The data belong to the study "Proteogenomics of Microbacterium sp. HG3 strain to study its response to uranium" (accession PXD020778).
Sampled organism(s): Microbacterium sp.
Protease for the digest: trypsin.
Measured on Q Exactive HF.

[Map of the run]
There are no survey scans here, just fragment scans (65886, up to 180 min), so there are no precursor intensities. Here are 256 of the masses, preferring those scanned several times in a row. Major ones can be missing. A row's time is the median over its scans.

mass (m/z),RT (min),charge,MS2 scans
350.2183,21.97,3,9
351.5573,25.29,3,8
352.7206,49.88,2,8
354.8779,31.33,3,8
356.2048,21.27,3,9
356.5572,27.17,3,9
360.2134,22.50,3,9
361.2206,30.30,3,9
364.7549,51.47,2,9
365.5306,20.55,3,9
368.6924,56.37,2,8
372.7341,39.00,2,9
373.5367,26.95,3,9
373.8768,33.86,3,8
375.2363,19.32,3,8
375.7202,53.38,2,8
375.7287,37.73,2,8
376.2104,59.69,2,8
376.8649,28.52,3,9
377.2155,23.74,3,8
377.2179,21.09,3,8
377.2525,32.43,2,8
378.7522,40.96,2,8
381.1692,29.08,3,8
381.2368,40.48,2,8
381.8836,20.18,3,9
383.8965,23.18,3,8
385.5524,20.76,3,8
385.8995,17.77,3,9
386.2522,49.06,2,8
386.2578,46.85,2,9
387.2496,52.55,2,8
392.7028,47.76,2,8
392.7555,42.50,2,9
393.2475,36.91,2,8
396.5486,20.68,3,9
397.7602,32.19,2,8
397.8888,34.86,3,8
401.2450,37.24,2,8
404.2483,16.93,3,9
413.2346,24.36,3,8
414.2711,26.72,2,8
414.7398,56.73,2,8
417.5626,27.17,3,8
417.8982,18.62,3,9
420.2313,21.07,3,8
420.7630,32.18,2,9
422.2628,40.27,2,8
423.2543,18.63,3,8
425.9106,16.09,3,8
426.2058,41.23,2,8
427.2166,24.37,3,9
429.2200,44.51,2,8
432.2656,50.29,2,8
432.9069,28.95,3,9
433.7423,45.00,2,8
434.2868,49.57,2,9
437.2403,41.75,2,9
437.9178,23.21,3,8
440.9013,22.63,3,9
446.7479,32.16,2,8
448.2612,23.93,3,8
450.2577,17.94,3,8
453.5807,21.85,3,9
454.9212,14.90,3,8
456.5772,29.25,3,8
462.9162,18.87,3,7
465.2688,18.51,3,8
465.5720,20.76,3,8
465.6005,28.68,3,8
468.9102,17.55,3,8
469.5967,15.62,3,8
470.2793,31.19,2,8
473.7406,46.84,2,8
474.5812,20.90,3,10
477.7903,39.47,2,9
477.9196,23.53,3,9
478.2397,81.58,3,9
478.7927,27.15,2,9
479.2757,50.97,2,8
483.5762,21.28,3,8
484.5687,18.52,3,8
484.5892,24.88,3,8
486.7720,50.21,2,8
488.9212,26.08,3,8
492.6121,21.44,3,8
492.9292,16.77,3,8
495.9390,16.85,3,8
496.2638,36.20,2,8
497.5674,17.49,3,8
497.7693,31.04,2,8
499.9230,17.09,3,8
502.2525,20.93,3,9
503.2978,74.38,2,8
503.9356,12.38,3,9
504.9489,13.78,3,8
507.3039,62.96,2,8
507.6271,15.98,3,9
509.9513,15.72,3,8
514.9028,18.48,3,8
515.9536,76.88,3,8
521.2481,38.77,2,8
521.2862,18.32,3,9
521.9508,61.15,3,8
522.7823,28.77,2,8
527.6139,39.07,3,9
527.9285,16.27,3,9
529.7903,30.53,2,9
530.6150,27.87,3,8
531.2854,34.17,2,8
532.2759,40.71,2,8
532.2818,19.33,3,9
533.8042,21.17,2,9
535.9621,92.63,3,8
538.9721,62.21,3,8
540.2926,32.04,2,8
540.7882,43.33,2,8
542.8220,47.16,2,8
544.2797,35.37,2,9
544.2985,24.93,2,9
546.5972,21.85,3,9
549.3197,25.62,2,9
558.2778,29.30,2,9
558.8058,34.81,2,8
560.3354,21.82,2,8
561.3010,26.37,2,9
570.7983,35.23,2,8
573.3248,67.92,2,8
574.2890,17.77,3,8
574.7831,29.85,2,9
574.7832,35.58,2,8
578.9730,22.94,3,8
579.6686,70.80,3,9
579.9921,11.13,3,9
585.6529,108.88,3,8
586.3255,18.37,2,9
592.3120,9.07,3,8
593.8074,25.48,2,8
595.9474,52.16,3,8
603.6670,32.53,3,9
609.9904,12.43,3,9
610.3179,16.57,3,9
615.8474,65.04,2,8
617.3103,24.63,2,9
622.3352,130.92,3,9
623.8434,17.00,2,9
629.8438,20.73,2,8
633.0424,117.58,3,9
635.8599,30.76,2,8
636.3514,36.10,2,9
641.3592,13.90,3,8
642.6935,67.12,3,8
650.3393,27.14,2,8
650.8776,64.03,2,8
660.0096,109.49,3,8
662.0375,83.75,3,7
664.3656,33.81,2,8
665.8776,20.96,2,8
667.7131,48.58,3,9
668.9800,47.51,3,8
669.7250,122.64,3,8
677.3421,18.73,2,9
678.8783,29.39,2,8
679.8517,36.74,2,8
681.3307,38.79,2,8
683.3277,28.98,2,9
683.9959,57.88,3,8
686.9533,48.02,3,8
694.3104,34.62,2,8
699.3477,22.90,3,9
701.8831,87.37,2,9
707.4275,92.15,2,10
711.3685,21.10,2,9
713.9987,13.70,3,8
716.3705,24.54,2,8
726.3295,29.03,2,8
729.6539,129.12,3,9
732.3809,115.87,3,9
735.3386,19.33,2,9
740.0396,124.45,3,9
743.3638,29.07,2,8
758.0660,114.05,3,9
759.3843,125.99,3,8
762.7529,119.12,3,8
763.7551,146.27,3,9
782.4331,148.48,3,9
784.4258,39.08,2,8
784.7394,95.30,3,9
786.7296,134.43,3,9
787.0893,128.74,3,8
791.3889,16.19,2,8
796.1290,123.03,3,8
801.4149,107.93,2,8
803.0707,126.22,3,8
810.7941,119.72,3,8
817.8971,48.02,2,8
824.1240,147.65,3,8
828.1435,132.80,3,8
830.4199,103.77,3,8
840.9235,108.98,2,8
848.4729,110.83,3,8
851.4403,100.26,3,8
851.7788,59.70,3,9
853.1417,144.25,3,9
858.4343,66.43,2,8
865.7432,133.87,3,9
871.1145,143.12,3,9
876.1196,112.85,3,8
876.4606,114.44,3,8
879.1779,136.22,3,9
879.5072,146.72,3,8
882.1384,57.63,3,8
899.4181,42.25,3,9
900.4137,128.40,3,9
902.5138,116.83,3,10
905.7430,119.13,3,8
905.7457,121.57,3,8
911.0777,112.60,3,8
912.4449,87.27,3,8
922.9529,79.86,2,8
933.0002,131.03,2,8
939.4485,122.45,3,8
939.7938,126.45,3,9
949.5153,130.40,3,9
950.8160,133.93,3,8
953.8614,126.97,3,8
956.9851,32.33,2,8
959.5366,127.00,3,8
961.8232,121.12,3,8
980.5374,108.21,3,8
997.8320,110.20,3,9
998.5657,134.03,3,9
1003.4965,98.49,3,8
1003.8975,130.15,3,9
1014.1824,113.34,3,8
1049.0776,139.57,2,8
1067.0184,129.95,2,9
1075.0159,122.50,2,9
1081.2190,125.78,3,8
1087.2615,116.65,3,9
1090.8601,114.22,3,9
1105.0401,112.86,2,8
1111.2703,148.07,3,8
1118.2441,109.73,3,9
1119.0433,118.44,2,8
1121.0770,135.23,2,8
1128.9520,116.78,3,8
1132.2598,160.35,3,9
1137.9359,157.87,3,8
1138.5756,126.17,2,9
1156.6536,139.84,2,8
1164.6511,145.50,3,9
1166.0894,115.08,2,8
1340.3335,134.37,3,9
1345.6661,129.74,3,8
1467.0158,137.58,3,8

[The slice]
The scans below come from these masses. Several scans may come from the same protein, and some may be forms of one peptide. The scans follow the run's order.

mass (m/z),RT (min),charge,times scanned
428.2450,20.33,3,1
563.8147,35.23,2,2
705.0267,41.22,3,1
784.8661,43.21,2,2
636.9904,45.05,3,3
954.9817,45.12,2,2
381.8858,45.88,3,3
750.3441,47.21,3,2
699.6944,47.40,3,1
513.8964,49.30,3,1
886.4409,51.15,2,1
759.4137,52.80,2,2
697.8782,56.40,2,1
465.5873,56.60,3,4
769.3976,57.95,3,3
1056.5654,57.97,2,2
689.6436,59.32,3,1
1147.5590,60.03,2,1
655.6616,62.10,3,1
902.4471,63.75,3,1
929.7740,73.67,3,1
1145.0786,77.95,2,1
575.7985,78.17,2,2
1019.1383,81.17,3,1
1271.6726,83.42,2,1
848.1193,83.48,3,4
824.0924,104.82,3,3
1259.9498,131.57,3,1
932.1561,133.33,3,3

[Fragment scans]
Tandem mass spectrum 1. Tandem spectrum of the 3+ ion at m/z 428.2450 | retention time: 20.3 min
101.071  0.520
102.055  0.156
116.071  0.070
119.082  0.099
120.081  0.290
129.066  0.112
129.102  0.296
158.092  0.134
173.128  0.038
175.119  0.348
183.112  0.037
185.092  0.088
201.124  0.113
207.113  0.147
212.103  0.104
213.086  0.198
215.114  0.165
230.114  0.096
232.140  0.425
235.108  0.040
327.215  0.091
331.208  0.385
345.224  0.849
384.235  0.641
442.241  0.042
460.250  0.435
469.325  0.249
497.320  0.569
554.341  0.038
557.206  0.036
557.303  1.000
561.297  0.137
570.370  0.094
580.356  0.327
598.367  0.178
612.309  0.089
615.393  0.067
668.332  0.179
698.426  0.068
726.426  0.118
Assignments:
mz,ion
101.071,immonium Q
158.092,y1-NH3
175.119,y1
185.092,PD-CO internal
212.103,TQ-H2O internal
213.086,PD internal
215.114,y2-NH3
230.114,TQ internal
232.140,y2
327.215,b3
345.224,y3
384.235,b4
442.241,y4-H2O
460.250,y4
469.325,a5
497.320,b5
557.303,y5
570.370,a6
580.356,b6-H2O
598.367,b6
668.332,y6-NH3
698.426,a7
726.426,b7
Ranking:
- RAVGLTQPDIGR (confidence 50%)
- RAVGITQPDIGR (confidence 50%)
These differ only by I and L, which have the same mass.
Source protein: Mandelate racemase/muconate lactonizing enzyme family protein (NMQ05_06040, A0ACD4B9G3, Microbacterium maritypicum)

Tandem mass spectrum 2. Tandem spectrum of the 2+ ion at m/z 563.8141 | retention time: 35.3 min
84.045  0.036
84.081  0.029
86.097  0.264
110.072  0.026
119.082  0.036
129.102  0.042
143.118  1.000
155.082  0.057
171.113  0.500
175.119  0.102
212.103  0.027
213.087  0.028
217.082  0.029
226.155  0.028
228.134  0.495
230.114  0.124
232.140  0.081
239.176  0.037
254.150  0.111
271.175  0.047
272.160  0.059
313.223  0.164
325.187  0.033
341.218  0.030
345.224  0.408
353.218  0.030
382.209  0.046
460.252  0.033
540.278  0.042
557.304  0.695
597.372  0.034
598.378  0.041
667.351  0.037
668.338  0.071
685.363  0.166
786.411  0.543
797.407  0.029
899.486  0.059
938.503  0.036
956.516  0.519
Assignments:
mz,ion
84.045,immonium Q-NH3
86.097,immonium L/I
143.118,a2
171.113,b2
175.119,y1
212.103,TQ-H2O internal
213.087,PD internal
228.134,b3
230.114,TQ internal
232.140,y2
254.150,GLT-H2O internal
272.160,GLT internal
313.223,a4
341.218,b4
345.224,y3
460.252,y4
540.278,y5-NH3
557.304,y5
667.351,y6-H2O
668.338,y6-NH3
685.363,y6
786.411,y7
899.486,y8
938.503,y9-H2O
956.516,y9
Ranking:
- AVGLTQPDIGR (confidence 50%)
- AVGITQPDIGR (confidence 50%)
These differ only by I and L, which have the same mass.
Source protein: Mandelate racemase/muconate lactonizing enzyme family protein (NMQ05_06040, A0ACD4B9G3, Microbacterium maritypicum)

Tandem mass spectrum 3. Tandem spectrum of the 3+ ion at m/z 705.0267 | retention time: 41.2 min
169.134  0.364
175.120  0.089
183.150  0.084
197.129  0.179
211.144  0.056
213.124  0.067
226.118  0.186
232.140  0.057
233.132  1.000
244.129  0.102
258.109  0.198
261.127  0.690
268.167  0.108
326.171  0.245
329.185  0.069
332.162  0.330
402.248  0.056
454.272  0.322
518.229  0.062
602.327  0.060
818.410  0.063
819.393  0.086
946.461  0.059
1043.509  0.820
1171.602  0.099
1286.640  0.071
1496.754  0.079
Assignments:
mz,ion
175.120,y1
183.150,PL-CO internal
197.129,b2-CH4SO
211.144,PL internal
226.118,PQ internal
233.132,a2
244.129,DK internal
258.109,AAD internal
261.127,b2
268.167,b3-CH4SO
326.171,PLD internal
332.162,b3
402.248,y3
518.229,b5
602.327,y5
818.410,y7
946.461,y8
1043.509,y9
1171.602,y10
1286.640,y11
1496.754,y13
Ranking:
- M(+15.99)LAADVPLDKPQSEAELNR (confidence 99%)

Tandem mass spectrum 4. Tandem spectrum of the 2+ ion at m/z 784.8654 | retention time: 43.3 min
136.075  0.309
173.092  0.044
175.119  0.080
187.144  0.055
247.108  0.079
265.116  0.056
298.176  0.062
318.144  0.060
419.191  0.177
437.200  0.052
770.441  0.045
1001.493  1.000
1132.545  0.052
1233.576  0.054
Assignments:
mz,ion
136.075,immonium Y
173.092,b2
175.119,y1
247.108,TY-H2O internal
265.116,TY internal
318.144,b3-H2O
419.191,b4-H2O
437.200,b4
1001.493,y9
1132.545,y10
1233.576,y11
Ranking:
- ATYTMPETAEEVAR (confidence 90%)

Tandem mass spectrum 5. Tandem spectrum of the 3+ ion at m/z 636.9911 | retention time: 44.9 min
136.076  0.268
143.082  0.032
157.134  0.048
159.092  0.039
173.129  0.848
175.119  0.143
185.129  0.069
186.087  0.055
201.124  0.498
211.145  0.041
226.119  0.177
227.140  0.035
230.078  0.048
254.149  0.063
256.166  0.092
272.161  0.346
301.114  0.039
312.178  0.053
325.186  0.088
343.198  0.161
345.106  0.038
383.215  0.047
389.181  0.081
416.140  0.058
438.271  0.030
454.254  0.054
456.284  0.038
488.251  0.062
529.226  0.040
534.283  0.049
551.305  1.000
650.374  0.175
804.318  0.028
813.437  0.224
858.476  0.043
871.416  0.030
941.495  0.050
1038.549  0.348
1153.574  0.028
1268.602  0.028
Assignments:
mz,ion
136.076,immonium Y
143.082,AA internal
157.134,LA-CO internal
173.129,a2
175.119,y1
185.129,LA internal
186.087,AN internal
201.124,b2
226.119,PQ internal
230.078,ND internal
254.149,b3-H2O
256.166,LAA internal
272.161,b3
301.114,AND internal
312.178,y2
325.186,b4-H2O
343.198,b4
345.106,NDD internal
383.215,y3
389.181,PQY internal
416.140,ANDD internal
438.271,b5-H2O
454.254,y4
456.284,b5
488.251,PQYV internal
534.283,y5-NH3
551.305,y5
650.374,y6
813.437,y7
871.416,b9
941.495,y8
1038.549,y9
1153.574,y10
1268.602,y11
Ranking:
- SLAALANDDPQYVPAAHR (confidence 99%)

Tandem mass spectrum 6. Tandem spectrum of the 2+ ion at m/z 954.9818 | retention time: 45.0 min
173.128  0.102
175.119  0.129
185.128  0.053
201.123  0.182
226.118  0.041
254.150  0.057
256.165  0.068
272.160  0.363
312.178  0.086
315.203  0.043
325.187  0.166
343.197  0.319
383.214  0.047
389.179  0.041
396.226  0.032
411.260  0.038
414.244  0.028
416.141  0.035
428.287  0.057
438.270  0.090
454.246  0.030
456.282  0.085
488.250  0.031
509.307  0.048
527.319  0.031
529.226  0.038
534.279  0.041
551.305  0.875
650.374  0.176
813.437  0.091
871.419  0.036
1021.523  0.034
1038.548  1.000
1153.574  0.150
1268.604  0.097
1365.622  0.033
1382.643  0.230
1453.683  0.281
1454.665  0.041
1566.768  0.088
Same neutral mass as scan 5, in a different charge state and at about the same time. Recurring here: that scan's y2, y3, y5, y6, y7, y9, y10 and y11.
Assignments:
mz,ion
173.128,a2
175.119,y1
185.128,LA internal
201.123,b2
226.118,PQ internal
254.150,b3-H2O
256.165,LAA internal
272.160,b3
312.178,y2
315.203,a4
325.187,b4-H2O
343.197,b4
383.214,y3
389.179,PQY internal
416.141,ANDD internal
428.287,a5
438.270,b5-H2O
456.282,b5
488.250,PQYV internal
509.307,b6-H2O
527.319,b6
534.279,y5-NH3
551.305,y5
650.374,y6
813.437,y7
871.419,b9
1021.523,y9-NH3
1038.548,y9
1153.574,y10
1268.604,y11
1365.622,y12-NH3
1382.643,y12
1453.683,y13
1566.768,y14
Ranking:
- SLAALANDDPQYVPAAHR (confidence 99%)

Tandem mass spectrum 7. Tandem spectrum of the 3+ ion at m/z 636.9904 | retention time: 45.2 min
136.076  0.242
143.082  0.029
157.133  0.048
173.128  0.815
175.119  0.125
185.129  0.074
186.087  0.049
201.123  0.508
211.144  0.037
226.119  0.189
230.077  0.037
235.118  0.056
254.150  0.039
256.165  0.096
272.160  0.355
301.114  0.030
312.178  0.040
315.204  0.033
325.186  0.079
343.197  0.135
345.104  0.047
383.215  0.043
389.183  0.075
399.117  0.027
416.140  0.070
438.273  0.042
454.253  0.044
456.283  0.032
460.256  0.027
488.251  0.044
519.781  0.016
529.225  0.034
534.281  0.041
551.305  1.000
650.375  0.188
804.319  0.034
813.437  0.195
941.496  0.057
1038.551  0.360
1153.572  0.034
The same neutral mass as scan 6, at another charge and at about the same time. The peaks in common include scan 6's y1, y2, y3, y5, y6, y7, y9 and y10.
Assignments:
mz,ion
136.076,immonium Y
143.082,AA internal
157.133,LA-CO internal
173.128,a2
175.119,y1
185.129,LA internal
186.087,AN internal
201.123,b2
226.119,PQ internal
230.077,ND internal
254.150,b3-H2O
256.165,LAA internal
272.160,b3
301.114,AND internal
312.178,y2
315.204,a4
325.186,b4-H2O
343.197,b4
345.104,NDD internal
383.215,y3
389.183,PQY internal
416.140,ANDD internal
438.273,b5-H2O
454.253,y4
456.283,b5
488.251,PQYV internal
519.781,y9^2
534.281,y5-NH3
551.305,y5
650.375,y6
813.437,y7
941.496,y8
1038.551,y9
1153.572,y10
Ranking:
- SLAALANDDPQYVPAAHR (confidence 99%)

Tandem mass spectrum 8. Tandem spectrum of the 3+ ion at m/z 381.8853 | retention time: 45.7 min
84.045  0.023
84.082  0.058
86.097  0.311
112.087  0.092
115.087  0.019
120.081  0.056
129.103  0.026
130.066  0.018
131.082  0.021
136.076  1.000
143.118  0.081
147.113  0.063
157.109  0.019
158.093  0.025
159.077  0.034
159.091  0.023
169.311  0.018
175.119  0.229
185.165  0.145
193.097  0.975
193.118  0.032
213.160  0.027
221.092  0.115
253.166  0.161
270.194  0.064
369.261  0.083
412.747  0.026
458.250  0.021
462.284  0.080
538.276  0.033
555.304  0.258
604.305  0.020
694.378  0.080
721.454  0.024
Assignments:
mz,ion
86.097,immonium L/I
112.087,immonium R-NH3
136.076,immonium Y
157.109,y1-H2O
158.093,y1-NH3
159.091,immonium W
175.119,y1
185.165,VI-CO internal
193.097,a2
213.160,VI internal
221.092,b2
270.194,IR internal
369.261,VIR internal
412.747,y6^2
458.250,y3
462.284,y7^2
538.276,y4-NH3
555.304,y4
694.378,y5-NH3
Ranking:
- GYVIRPPWR (confidence 99%)
Source protein: Mandelate racemase/muconate lactonizing enzyme family protein (NMQ05_06040, A0ACD4B9G3, Microbacterium maritypicum)

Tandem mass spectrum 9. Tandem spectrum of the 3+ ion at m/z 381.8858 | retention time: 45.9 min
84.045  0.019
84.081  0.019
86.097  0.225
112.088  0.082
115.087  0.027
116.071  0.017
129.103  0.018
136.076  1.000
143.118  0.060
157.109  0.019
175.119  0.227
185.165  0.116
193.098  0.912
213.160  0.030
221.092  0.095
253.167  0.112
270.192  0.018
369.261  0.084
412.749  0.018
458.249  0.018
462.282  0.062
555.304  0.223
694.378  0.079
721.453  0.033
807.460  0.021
Same precursor as scan 8 and at about the same time. Recurring here: that scan's b2, y1, y3, y4, y6^2 and y7^2.
Assignments:
mz,ion
86.097,immonium L/I
112.088,immonium R-NH3
136.076,immonium Y
157.109,y1-H2O
175.119,y1
185.165,VI-CO internal
193.098,a2
213.160,VI internal
221.092,b2
270.192,IR internal
369.261,VIR internal
412.749,y6^2
458.249,y3
462.282,y7^2
555.304,y4
694.378,y5-NH3
807.460,y6-NH3
Ranking:
- GYVIRPPWR (confidence 99%)
Source protein: Mandelate racemase/muconate lactonizing enzyme family protein (NMQ05_06040, A0ACD4B9G3, Microbacterium maritypicum)

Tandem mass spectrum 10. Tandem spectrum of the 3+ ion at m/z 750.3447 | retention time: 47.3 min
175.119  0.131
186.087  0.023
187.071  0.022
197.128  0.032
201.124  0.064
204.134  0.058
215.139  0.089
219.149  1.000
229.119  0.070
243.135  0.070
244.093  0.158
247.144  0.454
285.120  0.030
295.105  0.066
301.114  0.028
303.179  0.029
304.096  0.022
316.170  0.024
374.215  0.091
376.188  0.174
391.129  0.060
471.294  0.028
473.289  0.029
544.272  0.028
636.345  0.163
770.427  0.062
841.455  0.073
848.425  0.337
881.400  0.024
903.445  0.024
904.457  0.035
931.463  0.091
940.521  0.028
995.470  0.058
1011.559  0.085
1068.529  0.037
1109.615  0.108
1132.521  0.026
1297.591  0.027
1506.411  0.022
Assignments:
mz,ion
175.119,y1
186.087,AN internal
201.124,VE-CO internal
215.139,EL-CO internal
219.149,a2
229.119,VE internal
243.135,EL internal
247.144,b2
301.114,AND internal
303.179,y2
374.215,y3
376.188,b3
473.289,y4
636.345,y5
848.425,y7
931.463,y8-CH4SO
995.470,y8
1068.529,y9-CH4SO
1132.521,y9
1297.591,y11-CH4SO
Ranking:
- FVELANDVNDHM(+15.99)PDYVAQR (confidence 99%)

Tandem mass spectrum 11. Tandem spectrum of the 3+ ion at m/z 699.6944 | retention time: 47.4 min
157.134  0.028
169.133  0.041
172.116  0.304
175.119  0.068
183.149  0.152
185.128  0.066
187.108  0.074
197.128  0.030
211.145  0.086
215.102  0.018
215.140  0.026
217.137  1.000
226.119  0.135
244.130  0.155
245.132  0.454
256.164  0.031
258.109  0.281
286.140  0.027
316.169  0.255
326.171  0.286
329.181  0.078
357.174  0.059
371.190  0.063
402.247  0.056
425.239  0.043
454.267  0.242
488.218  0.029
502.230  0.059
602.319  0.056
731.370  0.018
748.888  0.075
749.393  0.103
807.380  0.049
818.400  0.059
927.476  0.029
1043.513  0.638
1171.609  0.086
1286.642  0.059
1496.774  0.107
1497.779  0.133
Against scan 3, the neutral mass is about 16.00 Da lighter. Shared peaks include that scan's y1, y3, y7, y9, y10, y11 and y13. Shifted by that mass: that scan's b2 to 245.132, b3 to 316.169, b5 to 502.230.
Assignments:
mz,ion
157.134,LA-CO internal
169.133,VP-CO internal
175.119,y1
183.149,PL-CO internal
185.128,LA internal
187.108,DV-CO internal
197.128,VP internal
211.145,PL internal
215.102,DV internal
217.137,a2
226.119,PQ internal
244.130,DK internal
245.132,b2
256.164,LAA internal
258.109,AAD internal
286.140,ADV internal
316.169,b3
326.171,PLD internal
357.174,ELN internal
371.190,LAAD internal
402.247,y3
425.239,DVPL internal
454.267,PLDK internal
502.230,b5
731.370,y6
748.888,y13^2
749.393,y13^2 M+1
818.400,y7
1043.513,y9
1171.609,y10
1286.642,y11
1496.774,y13
1497.779,y13 M+1
Ranking:
- MLAADVPLDKPQSEAELNR (confidence 99%)

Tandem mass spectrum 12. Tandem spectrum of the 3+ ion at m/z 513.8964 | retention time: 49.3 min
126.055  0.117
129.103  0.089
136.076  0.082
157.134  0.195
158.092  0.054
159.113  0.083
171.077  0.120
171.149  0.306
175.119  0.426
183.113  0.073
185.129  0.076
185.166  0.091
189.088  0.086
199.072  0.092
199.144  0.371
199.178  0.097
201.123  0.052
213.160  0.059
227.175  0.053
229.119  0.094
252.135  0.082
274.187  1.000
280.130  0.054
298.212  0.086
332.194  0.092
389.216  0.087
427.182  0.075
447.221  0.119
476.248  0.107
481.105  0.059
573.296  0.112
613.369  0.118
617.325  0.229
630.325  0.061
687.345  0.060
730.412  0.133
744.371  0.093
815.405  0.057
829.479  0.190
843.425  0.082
Assignments:
mz,ion
158.092,y1-NH3
175.119,y1
274.187,y2
389.216,y3
447.221,FLDA internal
476.248,y4
Ranking:
- DADGFLDAMAGSDVR (confidence 70%)
Source protein: Metallophosphoesterase (PWF71_10165, A0AAJ5V9L2, Microbacterium maritypicum), if the peptide is right

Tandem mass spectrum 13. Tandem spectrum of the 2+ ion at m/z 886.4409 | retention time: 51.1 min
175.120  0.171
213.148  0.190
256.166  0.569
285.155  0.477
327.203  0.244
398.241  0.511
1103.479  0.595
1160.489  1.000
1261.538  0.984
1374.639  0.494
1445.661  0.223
Assignments:
mz,ion
175.120,y1
256.166,b3
327.203,b4
398.241,b5
1103.479,y9
1160.489,y10
1261.538,y11
1374.639,y12
1445.661,y13
Ranking:
- AAIAALTGPQDEAEQMR (confidence 90%)

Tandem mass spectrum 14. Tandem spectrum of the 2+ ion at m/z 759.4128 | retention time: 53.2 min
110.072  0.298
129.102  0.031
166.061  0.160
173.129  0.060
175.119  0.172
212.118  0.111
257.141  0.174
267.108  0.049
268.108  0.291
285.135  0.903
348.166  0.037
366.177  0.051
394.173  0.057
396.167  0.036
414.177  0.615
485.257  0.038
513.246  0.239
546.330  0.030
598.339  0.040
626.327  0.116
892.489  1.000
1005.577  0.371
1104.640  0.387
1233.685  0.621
Assignments:
mz,ion
110.072,immonium H
175.119,y1
257.141,a2
267.108,HE internal
285.135,b2
348.166,HEV-H2O internal
366.177,HEV internal
396.167,b3-H2O
414.177,b3
513.246,b4
598.339,a5
626.327,b5
892.489,y8
1005.577,y9
1104.640,y10
1233.685,y11
Ranking:
- FHEVLPTYVSGIR (confidence 90%)
Source protein: Mandelate racemase/muconate lactonizing enzyme family protein (NMQ05_06040, A0ACD4B9G3, Microbacterium maritypicum)

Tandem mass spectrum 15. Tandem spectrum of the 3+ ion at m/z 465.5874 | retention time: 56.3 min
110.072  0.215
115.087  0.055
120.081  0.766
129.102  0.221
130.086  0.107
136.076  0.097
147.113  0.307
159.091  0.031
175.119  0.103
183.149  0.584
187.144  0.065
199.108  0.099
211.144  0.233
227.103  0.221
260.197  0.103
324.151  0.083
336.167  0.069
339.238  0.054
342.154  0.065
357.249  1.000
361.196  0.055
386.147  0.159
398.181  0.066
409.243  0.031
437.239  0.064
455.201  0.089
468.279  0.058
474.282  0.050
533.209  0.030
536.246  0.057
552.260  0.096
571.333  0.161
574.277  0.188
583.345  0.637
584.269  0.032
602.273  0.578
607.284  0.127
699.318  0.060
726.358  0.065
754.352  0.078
Assignments:
mz,ion
110.072,immonium H
120.081,immonium F
129.102,y1-H2O
130.086,y1-NH3
136.076,immonium Y
147.113,y1
183.149,PI-CO internal
199.108,PE-CO internal
211.144,PI internal
227.103,PE internal
260.197,y2
339.238,y3-H2O
342.154,HGF internal
357.249,y3
398.181,b3
437.239,PIPE internal
455.201,b4
468.279,y4-H2O
574.277,a5
583.345,y5
602.273,b5
699.318,b6
Ranking:
- PYHGFPIPEPLK (confidence 99%)

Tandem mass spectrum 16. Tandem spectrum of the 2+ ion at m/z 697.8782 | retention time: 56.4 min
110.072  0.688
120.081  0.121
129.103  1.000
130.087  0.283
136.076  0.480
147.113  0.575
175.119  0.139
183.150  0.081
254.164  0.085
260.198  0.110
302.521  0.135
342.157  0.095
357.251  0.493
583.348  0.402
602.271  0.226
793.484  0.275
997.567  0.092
Same neutral mass as scan 15, in a different charge state and at about the same time. Shared peaks include that scan's b5, y1, y2, y3 and y5.
Assignments:
mz,ion
110.072,immonium H
120.081,immonium F
129.103,y1-H2O
130.087,y1-NH3
136.076,immonium Y
147.113,y1
260.198,y2
342.157,HGF internal
357.251,y3
583.348,y5
602.271,b5
793.484,y7
997.567,y9
Ranking:
- PYHGFPIPEPLK (confidence 99%)

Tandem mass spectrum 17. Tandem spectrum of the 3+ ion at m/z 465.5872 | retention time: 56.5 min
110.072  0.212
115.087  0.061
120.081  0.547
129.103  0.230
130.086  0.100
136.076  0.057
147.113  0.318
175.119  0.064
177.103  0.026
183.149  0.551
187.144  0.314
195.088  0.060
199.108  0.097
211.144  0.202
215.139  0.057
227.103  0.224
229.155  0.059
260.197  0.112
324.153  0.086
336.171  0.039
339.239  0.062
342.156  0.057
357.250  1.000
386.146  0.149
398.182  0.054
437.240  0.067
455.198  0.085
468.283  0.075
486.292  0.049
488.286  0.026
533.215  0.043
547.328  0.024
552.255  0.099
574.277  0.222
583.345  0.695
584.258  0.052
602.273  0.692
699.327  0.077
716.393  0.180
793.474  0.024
Same precursor as scan 15 and at about the same time. The peaks in common include that scan's b3, b5, b6, y1, y2, y3 and y5.
Assignments:
mz,ion
110.072,immonium H
120.081,immonium F
129.103,y1-H2O
130.086,y1-NH3
136.076,immonium Y
147.113,y1
183.149,PI-CO internal
195.088,HG internal
199.108,PE-CO internal
211.144,PI internal
227.103,PE internal
260.197,y2
324.153,PEP internal
339.239,y3-H2O
342.156,HGF internal
357.250,y3
398.182,b3
437.240,PIPE internal
468.283,y4-H2O
486.292,y4
574.277,a5
583.345,y5
584.258,b5-H2O
602.273,b5
699.327,b6
793.474,y7
Ranking:
- PYHGFPIPEPLK (confidence 99%)

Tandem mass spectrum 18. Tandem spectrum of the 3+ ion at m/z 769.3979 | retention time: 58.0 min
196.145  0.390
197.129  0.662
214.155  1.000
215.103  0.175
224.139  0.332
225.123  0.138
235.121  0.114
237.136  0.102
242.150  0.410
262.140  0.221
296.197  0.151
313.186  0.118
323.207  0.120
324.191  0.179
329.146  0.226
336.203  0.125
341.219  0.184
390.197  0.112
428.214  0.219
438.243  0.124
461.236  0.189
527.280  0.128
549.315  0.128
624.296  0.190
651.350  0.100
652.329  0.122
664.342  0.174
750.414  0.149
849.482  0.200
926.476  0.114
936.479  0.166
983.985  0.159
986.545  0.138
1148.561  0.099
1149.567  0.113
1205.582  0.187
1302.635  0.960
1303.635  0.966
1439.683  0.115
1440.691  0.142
Assignments:
mz,ion
214.155,a2
215.103,VD internal
224.139,b2-H2O
225.123,b2-NH3
235.121,HP internal
237.136,VH internal
242.150,b2
262.140,y2
313.186,ALQ internal
323.207,b3-H2O
324.191,b3-NH3
329.146,VDGG internal
336.203,VVH internal
341.219,b3
390.197,y3
428.214,DALQ internal
461.236,y4
624.296,y5
651.350,b7-H2O
652.329,b7-NH3
750.414,b8-H2O
849.482,b9-H2O
936.479,y8
986.545,b10-H2O
1148.561,y10
1149.567,y10 M+1
1205.582,y11
1302.635,y12
1303.635,y12 M+1
1439.683,y13
1440.691,y13 M+1
Ranking:
- QLVDGGVVVHPGPDALQYAQDK (confidence 99%)

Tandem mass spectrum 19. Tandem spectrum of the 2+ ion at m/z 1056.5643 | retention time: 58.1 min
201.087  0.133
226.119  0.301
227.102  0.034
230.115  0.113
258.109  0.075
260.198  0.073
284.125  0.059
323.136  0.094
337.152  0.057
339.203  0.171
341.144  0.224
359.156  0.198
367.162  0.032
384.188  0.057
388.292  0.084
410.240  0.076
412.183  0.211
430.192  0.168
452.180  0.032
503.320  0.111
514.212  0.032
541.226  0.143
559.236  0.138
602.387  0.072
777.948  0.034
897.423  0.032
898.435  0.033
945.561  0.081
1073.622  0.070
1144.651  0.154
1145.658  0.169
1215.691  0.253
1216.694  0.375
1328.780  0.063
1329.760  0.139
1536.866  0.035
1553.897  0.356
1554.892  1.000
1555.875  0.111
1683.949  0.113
Assignments:
mz,ion
201.087,b2
226.119,PQ internal
227.102,EP internal
230.115,QT internal
258.109,GAE internal
260.198,y2
284.125,b3-H2O
339.203,PQI internal
341.144,b4-H2O
359.156,b4
388.292,y3
410.240,PQIA internal
412.183,b5-H2O
430.192,b5
503.320,y4
541.226,b6-H2O
559.236,b6
602.387,y5
897.423,b9
945.561,y8
1073.622,y9
1144.651,y10
1145.658,y10 M+1
1215.691,y11
1216.694,y11 M+1
1328.780,y12
1536.866,y14-NH3
1553.897,y14
Ranking:
- EATGAEPQIAAQTEIVDKLK (confidence 99%)
Source protein: PspA/IM30 family protein (NMQ05_11045, A0ACD4B208, Microbacterium maritypicum)

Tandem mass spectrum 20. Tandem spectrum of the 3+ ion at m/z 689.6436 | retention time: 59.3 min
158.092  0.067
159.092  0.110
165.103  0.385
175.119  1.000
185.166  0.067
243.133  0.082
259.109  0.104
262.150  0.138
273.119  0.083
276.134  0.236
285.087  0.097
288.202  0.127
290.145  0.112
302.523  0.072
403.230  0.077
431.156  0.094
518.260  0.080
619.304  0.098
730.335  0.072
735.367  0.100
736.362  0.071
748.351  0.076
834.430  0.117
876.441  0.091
Assignments: none made
Ranking: no peptide assigned

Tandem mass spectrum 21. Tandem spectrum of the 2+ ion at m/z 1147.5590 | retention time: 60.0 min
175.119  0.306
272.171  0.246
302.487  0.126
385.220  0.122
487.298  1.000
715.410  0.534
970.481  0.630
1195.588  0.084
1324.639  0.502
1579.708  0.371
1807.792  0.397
Assignments:
mz,ion
175.119,y1
385.220,b3
487.298,y5
715.410,y7
970.481,b8
1195.588,y11
1324.639,y12
1579.708,b13
Ranking:
- RVEHGYLDEYTTDLDAAVAR (confidence 90%)
Source protein: Urocanate hydratase (hutU, A0AAJ6ANV2, Microbacterium maritypicum)

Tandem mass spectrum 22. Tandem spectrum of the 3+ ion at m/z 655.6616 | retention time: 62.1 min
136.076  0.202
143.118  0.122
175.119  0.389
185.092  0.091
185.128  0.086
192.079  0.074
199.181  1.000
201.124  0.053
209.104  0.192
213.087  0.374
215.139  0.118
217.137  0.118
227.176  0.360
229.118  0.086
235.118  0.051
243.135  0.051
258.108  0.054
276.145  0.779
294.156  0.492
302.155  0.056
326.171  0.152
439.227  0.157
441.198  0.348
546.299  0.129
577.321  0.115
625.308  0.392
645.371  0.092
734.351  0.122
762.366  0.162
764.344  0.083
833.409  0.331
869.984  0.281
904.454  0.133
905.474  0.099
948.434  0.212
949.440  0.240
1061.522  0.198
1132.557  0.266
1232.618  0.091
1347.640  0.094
Assignments:
mz,ion
136.076,immonium Y
175.119,y1
185.092,PD-CO internal
185.128,AL internal
201.124,DL-CO internal
209.104,AH internal
213.087,PD internal
229.118,DL internal
235.118,HP internal
276.145,b3-H2O
294.156,b3
326.171,PDL internal
439.227,y3
441.198,PDLD internal
625.308,y4
734.351,b7
762.366,y5
833.409,b8
904.454,b9
948.434,y7
949.440,y7 M+1
1061.522,y8
1132.557,b11
Ranking:
- GVHPDLDVALDAHWTYR (confidence 99%)
Source protein: Mandelate racemase/muconate lactonizing enzyme family protein (NMQ05_06040, A0ACD4B9G3, Microbacterium maritypicum)

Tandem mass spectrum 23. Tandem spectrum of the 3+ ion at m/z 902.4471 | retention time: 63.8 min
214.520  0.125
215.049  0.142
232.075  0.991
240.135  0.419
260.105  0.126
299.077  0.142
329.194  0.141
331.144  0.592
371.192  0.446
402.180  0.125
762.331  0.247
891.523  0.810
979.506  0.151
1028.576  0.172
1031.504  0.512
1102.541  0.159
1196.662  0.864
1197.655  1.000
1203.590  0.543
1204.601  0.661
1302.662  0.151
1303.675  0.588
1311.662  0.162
Assignments:
mz,ion
232.075,b2
331.144,b3
402.180,b4
891.523,y7
1028.576,y8
Ranking:
- AC(+57.02)VATGWPTTGYLDPSHPLQQHIR (confidence 60%)

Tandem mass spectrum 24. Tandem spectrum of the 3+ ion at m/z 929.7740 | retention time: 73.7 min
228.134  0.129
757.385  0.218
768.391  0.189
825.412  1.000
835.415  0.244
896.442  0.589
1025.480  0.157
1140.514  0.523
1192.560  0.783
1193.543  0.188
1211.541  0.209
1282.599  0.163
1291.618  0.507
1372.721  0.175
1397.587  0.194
Assignments:
mz,ion
768.391,y6
825.412,y7
835.415,b7
896.442,y8
1025.480,y9
1140.514,y10
1192.560,b10
1193.543,y11-H2O
1211.541,y11
1282.599,y12
1291.618,b11
Ranking:
- VIVHPEC(+57.02)PMEVVDAADEAGSTEYIR (confidence 90%)
Source protein: Quinolinate synthase (nadA, A0A4Y4BAL4, Microbacterium maritypicum)

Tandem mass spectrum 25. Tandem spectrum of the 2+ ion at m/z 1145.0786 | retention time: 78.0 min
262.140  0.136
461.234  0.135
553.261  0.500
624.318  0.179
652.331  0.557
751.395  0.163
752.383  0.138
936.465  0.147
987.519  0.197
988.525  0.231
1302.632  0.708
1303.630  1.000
Against scan 18, this peptide measures about 17.03 Da lighter. Recurring here: scan 18's y2, y4, y8 and y12.
Assignments:
mz,ion
262.140,y2
461.234,y4
553.261,b6
652.331,b7
751.395,b8
936.465,y8
987.519,b10
988.525,b10 M+1
1302.632,y12
1303.630,y12 M+1
Ranking:
- (-17.03)-QLVDGGVVVHPGPDALQYAQDK (confidence 90%)

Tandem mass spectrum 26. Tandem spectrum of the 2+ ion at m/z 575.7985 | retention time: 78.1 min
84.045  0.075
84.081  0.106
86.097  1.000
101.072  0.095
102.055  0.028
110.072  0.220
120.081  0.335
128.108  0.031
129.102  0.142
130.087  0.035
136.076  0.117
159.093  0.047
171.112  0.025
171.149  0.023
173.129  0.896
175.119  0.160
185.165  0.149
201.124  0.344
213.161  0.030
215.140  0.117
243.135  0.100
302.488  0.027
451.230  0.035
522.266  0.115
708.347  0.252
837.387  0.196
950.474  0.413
Assignments:
mz,ion
84.045,immonium E-H2O
86.097,immonium L/I
102.055,immonium E
120.081,immonium F
159.093,immonium W
173.129,a2
175.119,y1
185.165,VL-CO internal
201.124,b2
213.161,VL internal
215.140,LE-CO internal
243.135,LE internal
451.230,y3
522.266,y4
708.347,y5
837.387,y6
950.474,y7
Ranking:
- TVLEWAFER (confidence 99%)
Source protein: Quinolinate synthase (nadA, A0A4Y4BAL4, Microbacterium maritypicum)

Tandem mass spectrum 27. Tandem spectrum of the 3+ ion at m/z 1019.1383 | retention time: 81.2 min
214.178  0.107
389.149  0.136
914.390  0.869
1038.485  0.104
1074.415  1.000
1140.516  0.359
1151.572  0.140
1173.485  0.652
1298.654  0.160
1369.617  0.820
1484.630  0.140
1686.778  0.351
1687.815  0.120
Assignments:
mz,ion
389.149,C(+57.02)LD internal
914.390,y7
1038.485,b9
1074.415,y8
1151.572,b10
1173.485,y9
1298.654,b11
1369.617,y11
1484.630,y12
1686.778,b14
Ranking:
- LAAQYPQHEIFC(+57.02)LDPVVC(+57.02)PC(+57.02)STMYR (confidence 90%)
Source protein: Quinolinate synthase (nadA, A0A4Y4BAL4, Microbacterium maritypicum)

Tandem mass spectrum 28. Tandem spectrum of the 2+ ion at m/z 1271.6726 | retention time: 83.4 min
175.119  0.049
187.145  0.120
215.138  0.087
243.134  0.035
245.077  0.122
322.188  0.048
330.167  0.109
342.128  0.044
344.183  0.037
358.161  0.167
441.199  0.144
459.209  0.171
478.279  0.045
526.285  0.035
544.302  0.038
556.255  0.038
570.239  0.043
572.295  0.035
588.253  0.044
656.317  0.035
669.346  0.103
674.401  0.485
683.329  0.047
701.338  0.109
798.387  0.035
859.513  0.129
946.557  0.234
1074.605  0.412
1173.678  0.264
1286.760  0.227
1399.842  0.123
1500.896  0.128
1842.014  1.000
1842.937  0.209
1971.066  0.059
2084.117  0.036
Assignments:
mz,ion
175.119,y1
187.145,a2
215.138,b2
243.134,EL internal
245.077,DE internal
322.188,y2
330.167,b3
342.128,EPD internal
344.183,ETL internal
358.161,LDE internal
441.199,b4-H2O
459.209,b4
478.279,y4
544.302,a5
572.295,b5
669.346,PDETLL internal
674.401,y6
683.329,b6-H2O
701.338,b6
798.387,b7
859.513,y8
946.557,y9
1074.605,y10
1173.678,y11
1286.760,y12
1399.842,y13
1500.896,y14
1842.014,y17
1971.066,y18
2084.117,y19
Ranking:
- TLDELEPDETLLVQSGKPVGVFR (confidence 99%)
Source protein: Urocanate hydratase (hutU, A0AAJ6ANV2, Microbacterium maritypicum)

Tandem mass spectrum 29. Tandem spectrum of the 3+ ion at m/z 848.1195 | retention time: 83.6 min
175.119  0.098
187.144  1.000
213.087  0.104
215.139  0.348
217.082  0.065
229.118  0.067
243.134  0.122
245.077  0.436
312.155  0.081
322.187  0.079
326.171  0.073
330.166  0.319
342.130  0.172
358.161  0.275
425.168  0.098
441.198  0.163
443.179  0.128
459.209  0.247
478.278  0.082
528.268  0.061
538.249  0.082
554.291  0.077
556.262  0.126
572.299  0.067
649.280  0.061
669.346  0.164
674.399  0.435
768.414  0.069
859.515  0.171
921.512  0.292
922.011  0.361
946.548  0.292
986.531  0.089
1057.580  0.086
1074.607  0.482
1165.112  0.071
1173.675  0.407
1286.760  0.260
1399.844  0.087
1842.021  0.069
Same neutral mass as scan 28, at another charge and at about the same time. Shared peaks include that scan's y6, y8, y9, y10, y11, y12, y13 and y17.
Assignments:
mz,ion
175.119,y1
187.144,a2
213.087,PD internal
215.139,b2
217.082,DE-CO internal
229.118,LD internal
243.134,EL internal
245.077,DE internal
312.155,b3-H2O
322.187,y2
330.166,b3
342.130,EPD internal
358.161,LDE internal
441.198,b4-H2O
443.179,PDET internal
459.209,b4
478.278,y4
556.262,PDETL internal
669.346,PDETLL internal
674.399,y6
859.515,y8
921.512,y17^2
922.011,y17^2 M+1
946.548,y9
1057.580,y10-NH3
1074.607,y10
1173.675,y11
1286.760,y12
1399.844,y13
1842.021,y17
Ranking:
- TLDELEPDETLLVQSGKPVGVFR (confidence 99%)
Source protein: Urocanate hydratase (hutU, A0AAJ6ANV2, Microbacterium maritypicum)

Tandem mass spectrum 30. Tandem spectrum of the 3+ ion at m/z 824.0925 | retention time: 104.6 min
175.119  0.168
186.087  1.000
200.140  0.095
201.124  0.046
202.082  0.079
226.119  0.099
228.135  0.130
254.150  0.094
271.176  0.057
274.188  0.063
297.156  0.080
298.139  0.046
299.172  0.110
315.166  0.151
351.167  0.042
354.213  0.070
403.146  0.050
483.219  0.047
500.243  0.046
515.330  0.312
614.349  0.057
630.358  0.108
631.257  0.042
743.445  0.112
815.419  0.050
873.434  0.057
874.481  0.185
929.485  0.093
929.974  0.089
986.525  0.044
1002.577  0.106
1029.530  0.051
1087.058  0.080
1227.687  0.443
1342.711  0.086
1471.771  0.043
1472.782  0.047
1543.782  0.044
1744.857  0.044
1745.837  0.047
Assignments:
mz,ion
175.119,y1
186.087,b2
200.140,NI-CO internal
201.124,SL internal
202.082,NS internal
226.119,PQ internal
228.135,NI internal
271.176,a3
274.188,y2
297.156,INS-H2O internal
299.172,b3
315.166,INS internal
354.213,PQK internal
403.146,DSAE internal
483.219,b5-NH3
500.243,b5
515.330,y4
614.349,y10^2
630.358,y5
743.445,y6
815.419,y14^2
874.481,y7
1002.577,y8
1029.530,y18^2
1227.687,y10
1342.711,y11
1471.771,y12
1472.782,y12 M+1
1744.857,y15
Ranking:
- ANINSLLDSAEDPQKMIDQLVR (confidence 99%)
Source protein: PspA/IM30 family protein (NMQ05_11045, A0ACD4B208, Microbacterium maritypicum)

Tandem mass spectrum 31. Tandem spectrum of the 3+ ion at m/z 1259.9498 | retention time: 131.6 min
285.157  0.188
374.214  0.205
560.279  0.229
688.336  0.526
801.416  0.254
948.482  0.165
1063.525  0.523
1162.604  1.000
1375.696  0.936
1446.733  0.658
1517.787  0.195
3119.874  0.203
Assignments:
mz,ion
285.157,b3
374.214,y3
560.279,y5
688.336,y6
801.416,y7
948.482,y8
1063.525,y9
1162.604,y10
1375.696,y13
1446.733,y14
1517.787,y15
Ranking:
- GQVEGYLDDAVTGLDIVAGSDGQAAGGVVDFLQADAQR (confidence 90%)

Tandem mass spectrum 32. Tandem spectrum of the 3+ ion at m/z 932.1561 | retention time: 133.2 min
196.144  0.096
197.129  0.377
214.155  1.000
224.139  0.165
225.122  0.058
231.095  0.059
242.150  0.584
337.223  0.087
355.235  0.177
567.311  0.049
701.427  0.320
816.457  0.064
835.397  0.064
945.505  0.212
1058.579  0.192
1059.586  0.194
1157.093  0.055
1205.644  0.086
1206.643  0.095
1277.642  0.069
Assignments:
mz,ion
214.155,a2
224.139,b2-H2O
225.122,b2-NH3
242.150,b2
337.223,b3-H2O
355.235,b3
701.427,y7
816.457,y8
945.505,y9
1058.579,y10
1059.586,y10 M+1
1205.644,y11
1206.643,y11 M+1
Ranking:
- QILQGDDIADRVQHFIEDAISGVVR (confidence 90%)

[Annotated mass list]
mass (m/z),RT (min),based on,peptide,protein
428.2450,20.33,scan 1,RAVGLTQPDIGR (I or L uncertain),Mandelate racemase/muconate lactonizing enzyme family protein (A0ACD4B9G3)
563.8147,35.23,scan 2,AVGLTQPDIGR (I or L uncertain),Mandelate racemase/muconate lactonizing enzyme family protein (A0ACD4B9G3)
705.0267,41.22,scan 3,M(+15.99)LAADVPLDKPQSEAELNR,-
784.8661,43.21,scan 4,ATYTMPETAEEVAR,-
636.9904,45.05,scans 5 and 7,SLAALANDDPQYVPAAHR,-
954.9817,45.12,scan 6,SLAALANDDPQYVPAAHR,-
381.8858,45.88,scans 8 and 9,GYVIRPPWR,Mandelate racemase/muconate lactonizing enzyme family protein (A0ACD4B9G3)
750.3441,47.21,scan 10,FVELANDVNDHM(+15.99)PDYVAQR,-
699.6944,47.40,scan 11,MLAADVPLDKPQSEAELNR,-
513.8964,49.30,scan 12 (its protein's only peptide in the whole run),DADGFLDAMAGSDVR (uncertain),"Metallophosphoesterase (A0AAJ5V9L2), if the peptide is right (rests on one peptide)"
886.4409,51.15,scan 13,AAIAALTGPQDEAEQMR,-
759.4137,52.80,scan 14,FHEVLPTYVSGIR,Mandelate racemase/muconate lactonizing enzyme family protein (A0ACD4B9G3)
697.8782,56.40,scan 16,PYHGFPIPEPLK,-
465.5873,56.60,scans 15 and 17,PYHGFPIPEPLK,-
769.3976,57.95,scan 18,QLVDGGVVVHPGPDALQYAQDK,-
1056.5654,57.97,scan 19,EATGAEPQIAAQTEIVDKLK,PspA/IM30 family protein (A0ACD4B208)
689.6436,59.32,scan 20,no label,-
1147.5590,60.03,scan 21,RVEHGYLDEYTTDLDAAVAR,hutU
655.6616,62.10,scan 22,GVHPDLDVALDAHWTYR,Mandelate racemase/muconate lactonizing enzyme family protein (A0ACD4B9G3)
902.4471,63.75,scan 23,AC(+57.02)VATGWPTTGYLDPSHPLQQHIR (uncertain),-
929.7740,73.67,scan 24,VIVHPEC(+57.02)PMEVVDAADEAGSTEYIR,nadA
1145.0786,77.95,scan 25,(-17.03)-QLVDGGVVVHPGPDALQYAQDK,-
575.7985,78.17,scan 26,TVLEWAFER,nadA
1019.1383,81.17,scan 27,LAAQYPQHEIFC(+57.02)LDPVVC(+57.02)PC(+57.02)STMYR,nadA
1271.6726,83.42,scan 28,TLDELEPDETLLVQSGKPVGVFR,hutU
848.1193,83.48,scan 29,TLDELEPDETLLVQSGKPVGVFR,hutU
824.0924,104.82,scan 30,ANINSLLDSAEDPQKMIDQLVR,PspA/IM30 family protein (A0ACD4B208)
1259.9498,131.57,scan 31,GQVEGYLDDAVTGLDIVAGSDGQAAGGVVDFLQADAQR,-
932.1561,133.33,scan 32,QILQGDDIADRVQHFIEDAISGVVR,-

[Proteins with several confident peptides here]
- Scans 1, 2, 8, 9, 14 and 22: 5 peptides of Mandelate racemase/muconate lactonizing enzyme family protein (NMQ05_06040, A0ACD4B9G3, Microbacterium maritypicum). These scans cover residues 32-40, 147-159, 201-217 and 278-289 of its 386 residues.
- Scans 19 and 30: 2 peptides of PspA/IM30 family protein (NMQ05_11045, A0ACD4B208, Microbacterium maritypicum). These scans cover residues 16-37 and 117-136 of its 247 residues.
- Scans 21, 28 and 29: 2 peptides of Urocanate hydratase (hutU, A0AAJ6ANV2, Microbacterium maritypicum). These scans cover residues 71-93 and 206-225 of its 554 residues.
- Scans 24, 26 and 27: 3 peptides of Quinolinate synthase (nadA, A0A4Y4BAL4, Microbacterium maritypicum). These scans cover residues 235-243, 322-346 and 370-394 of its 445 residues.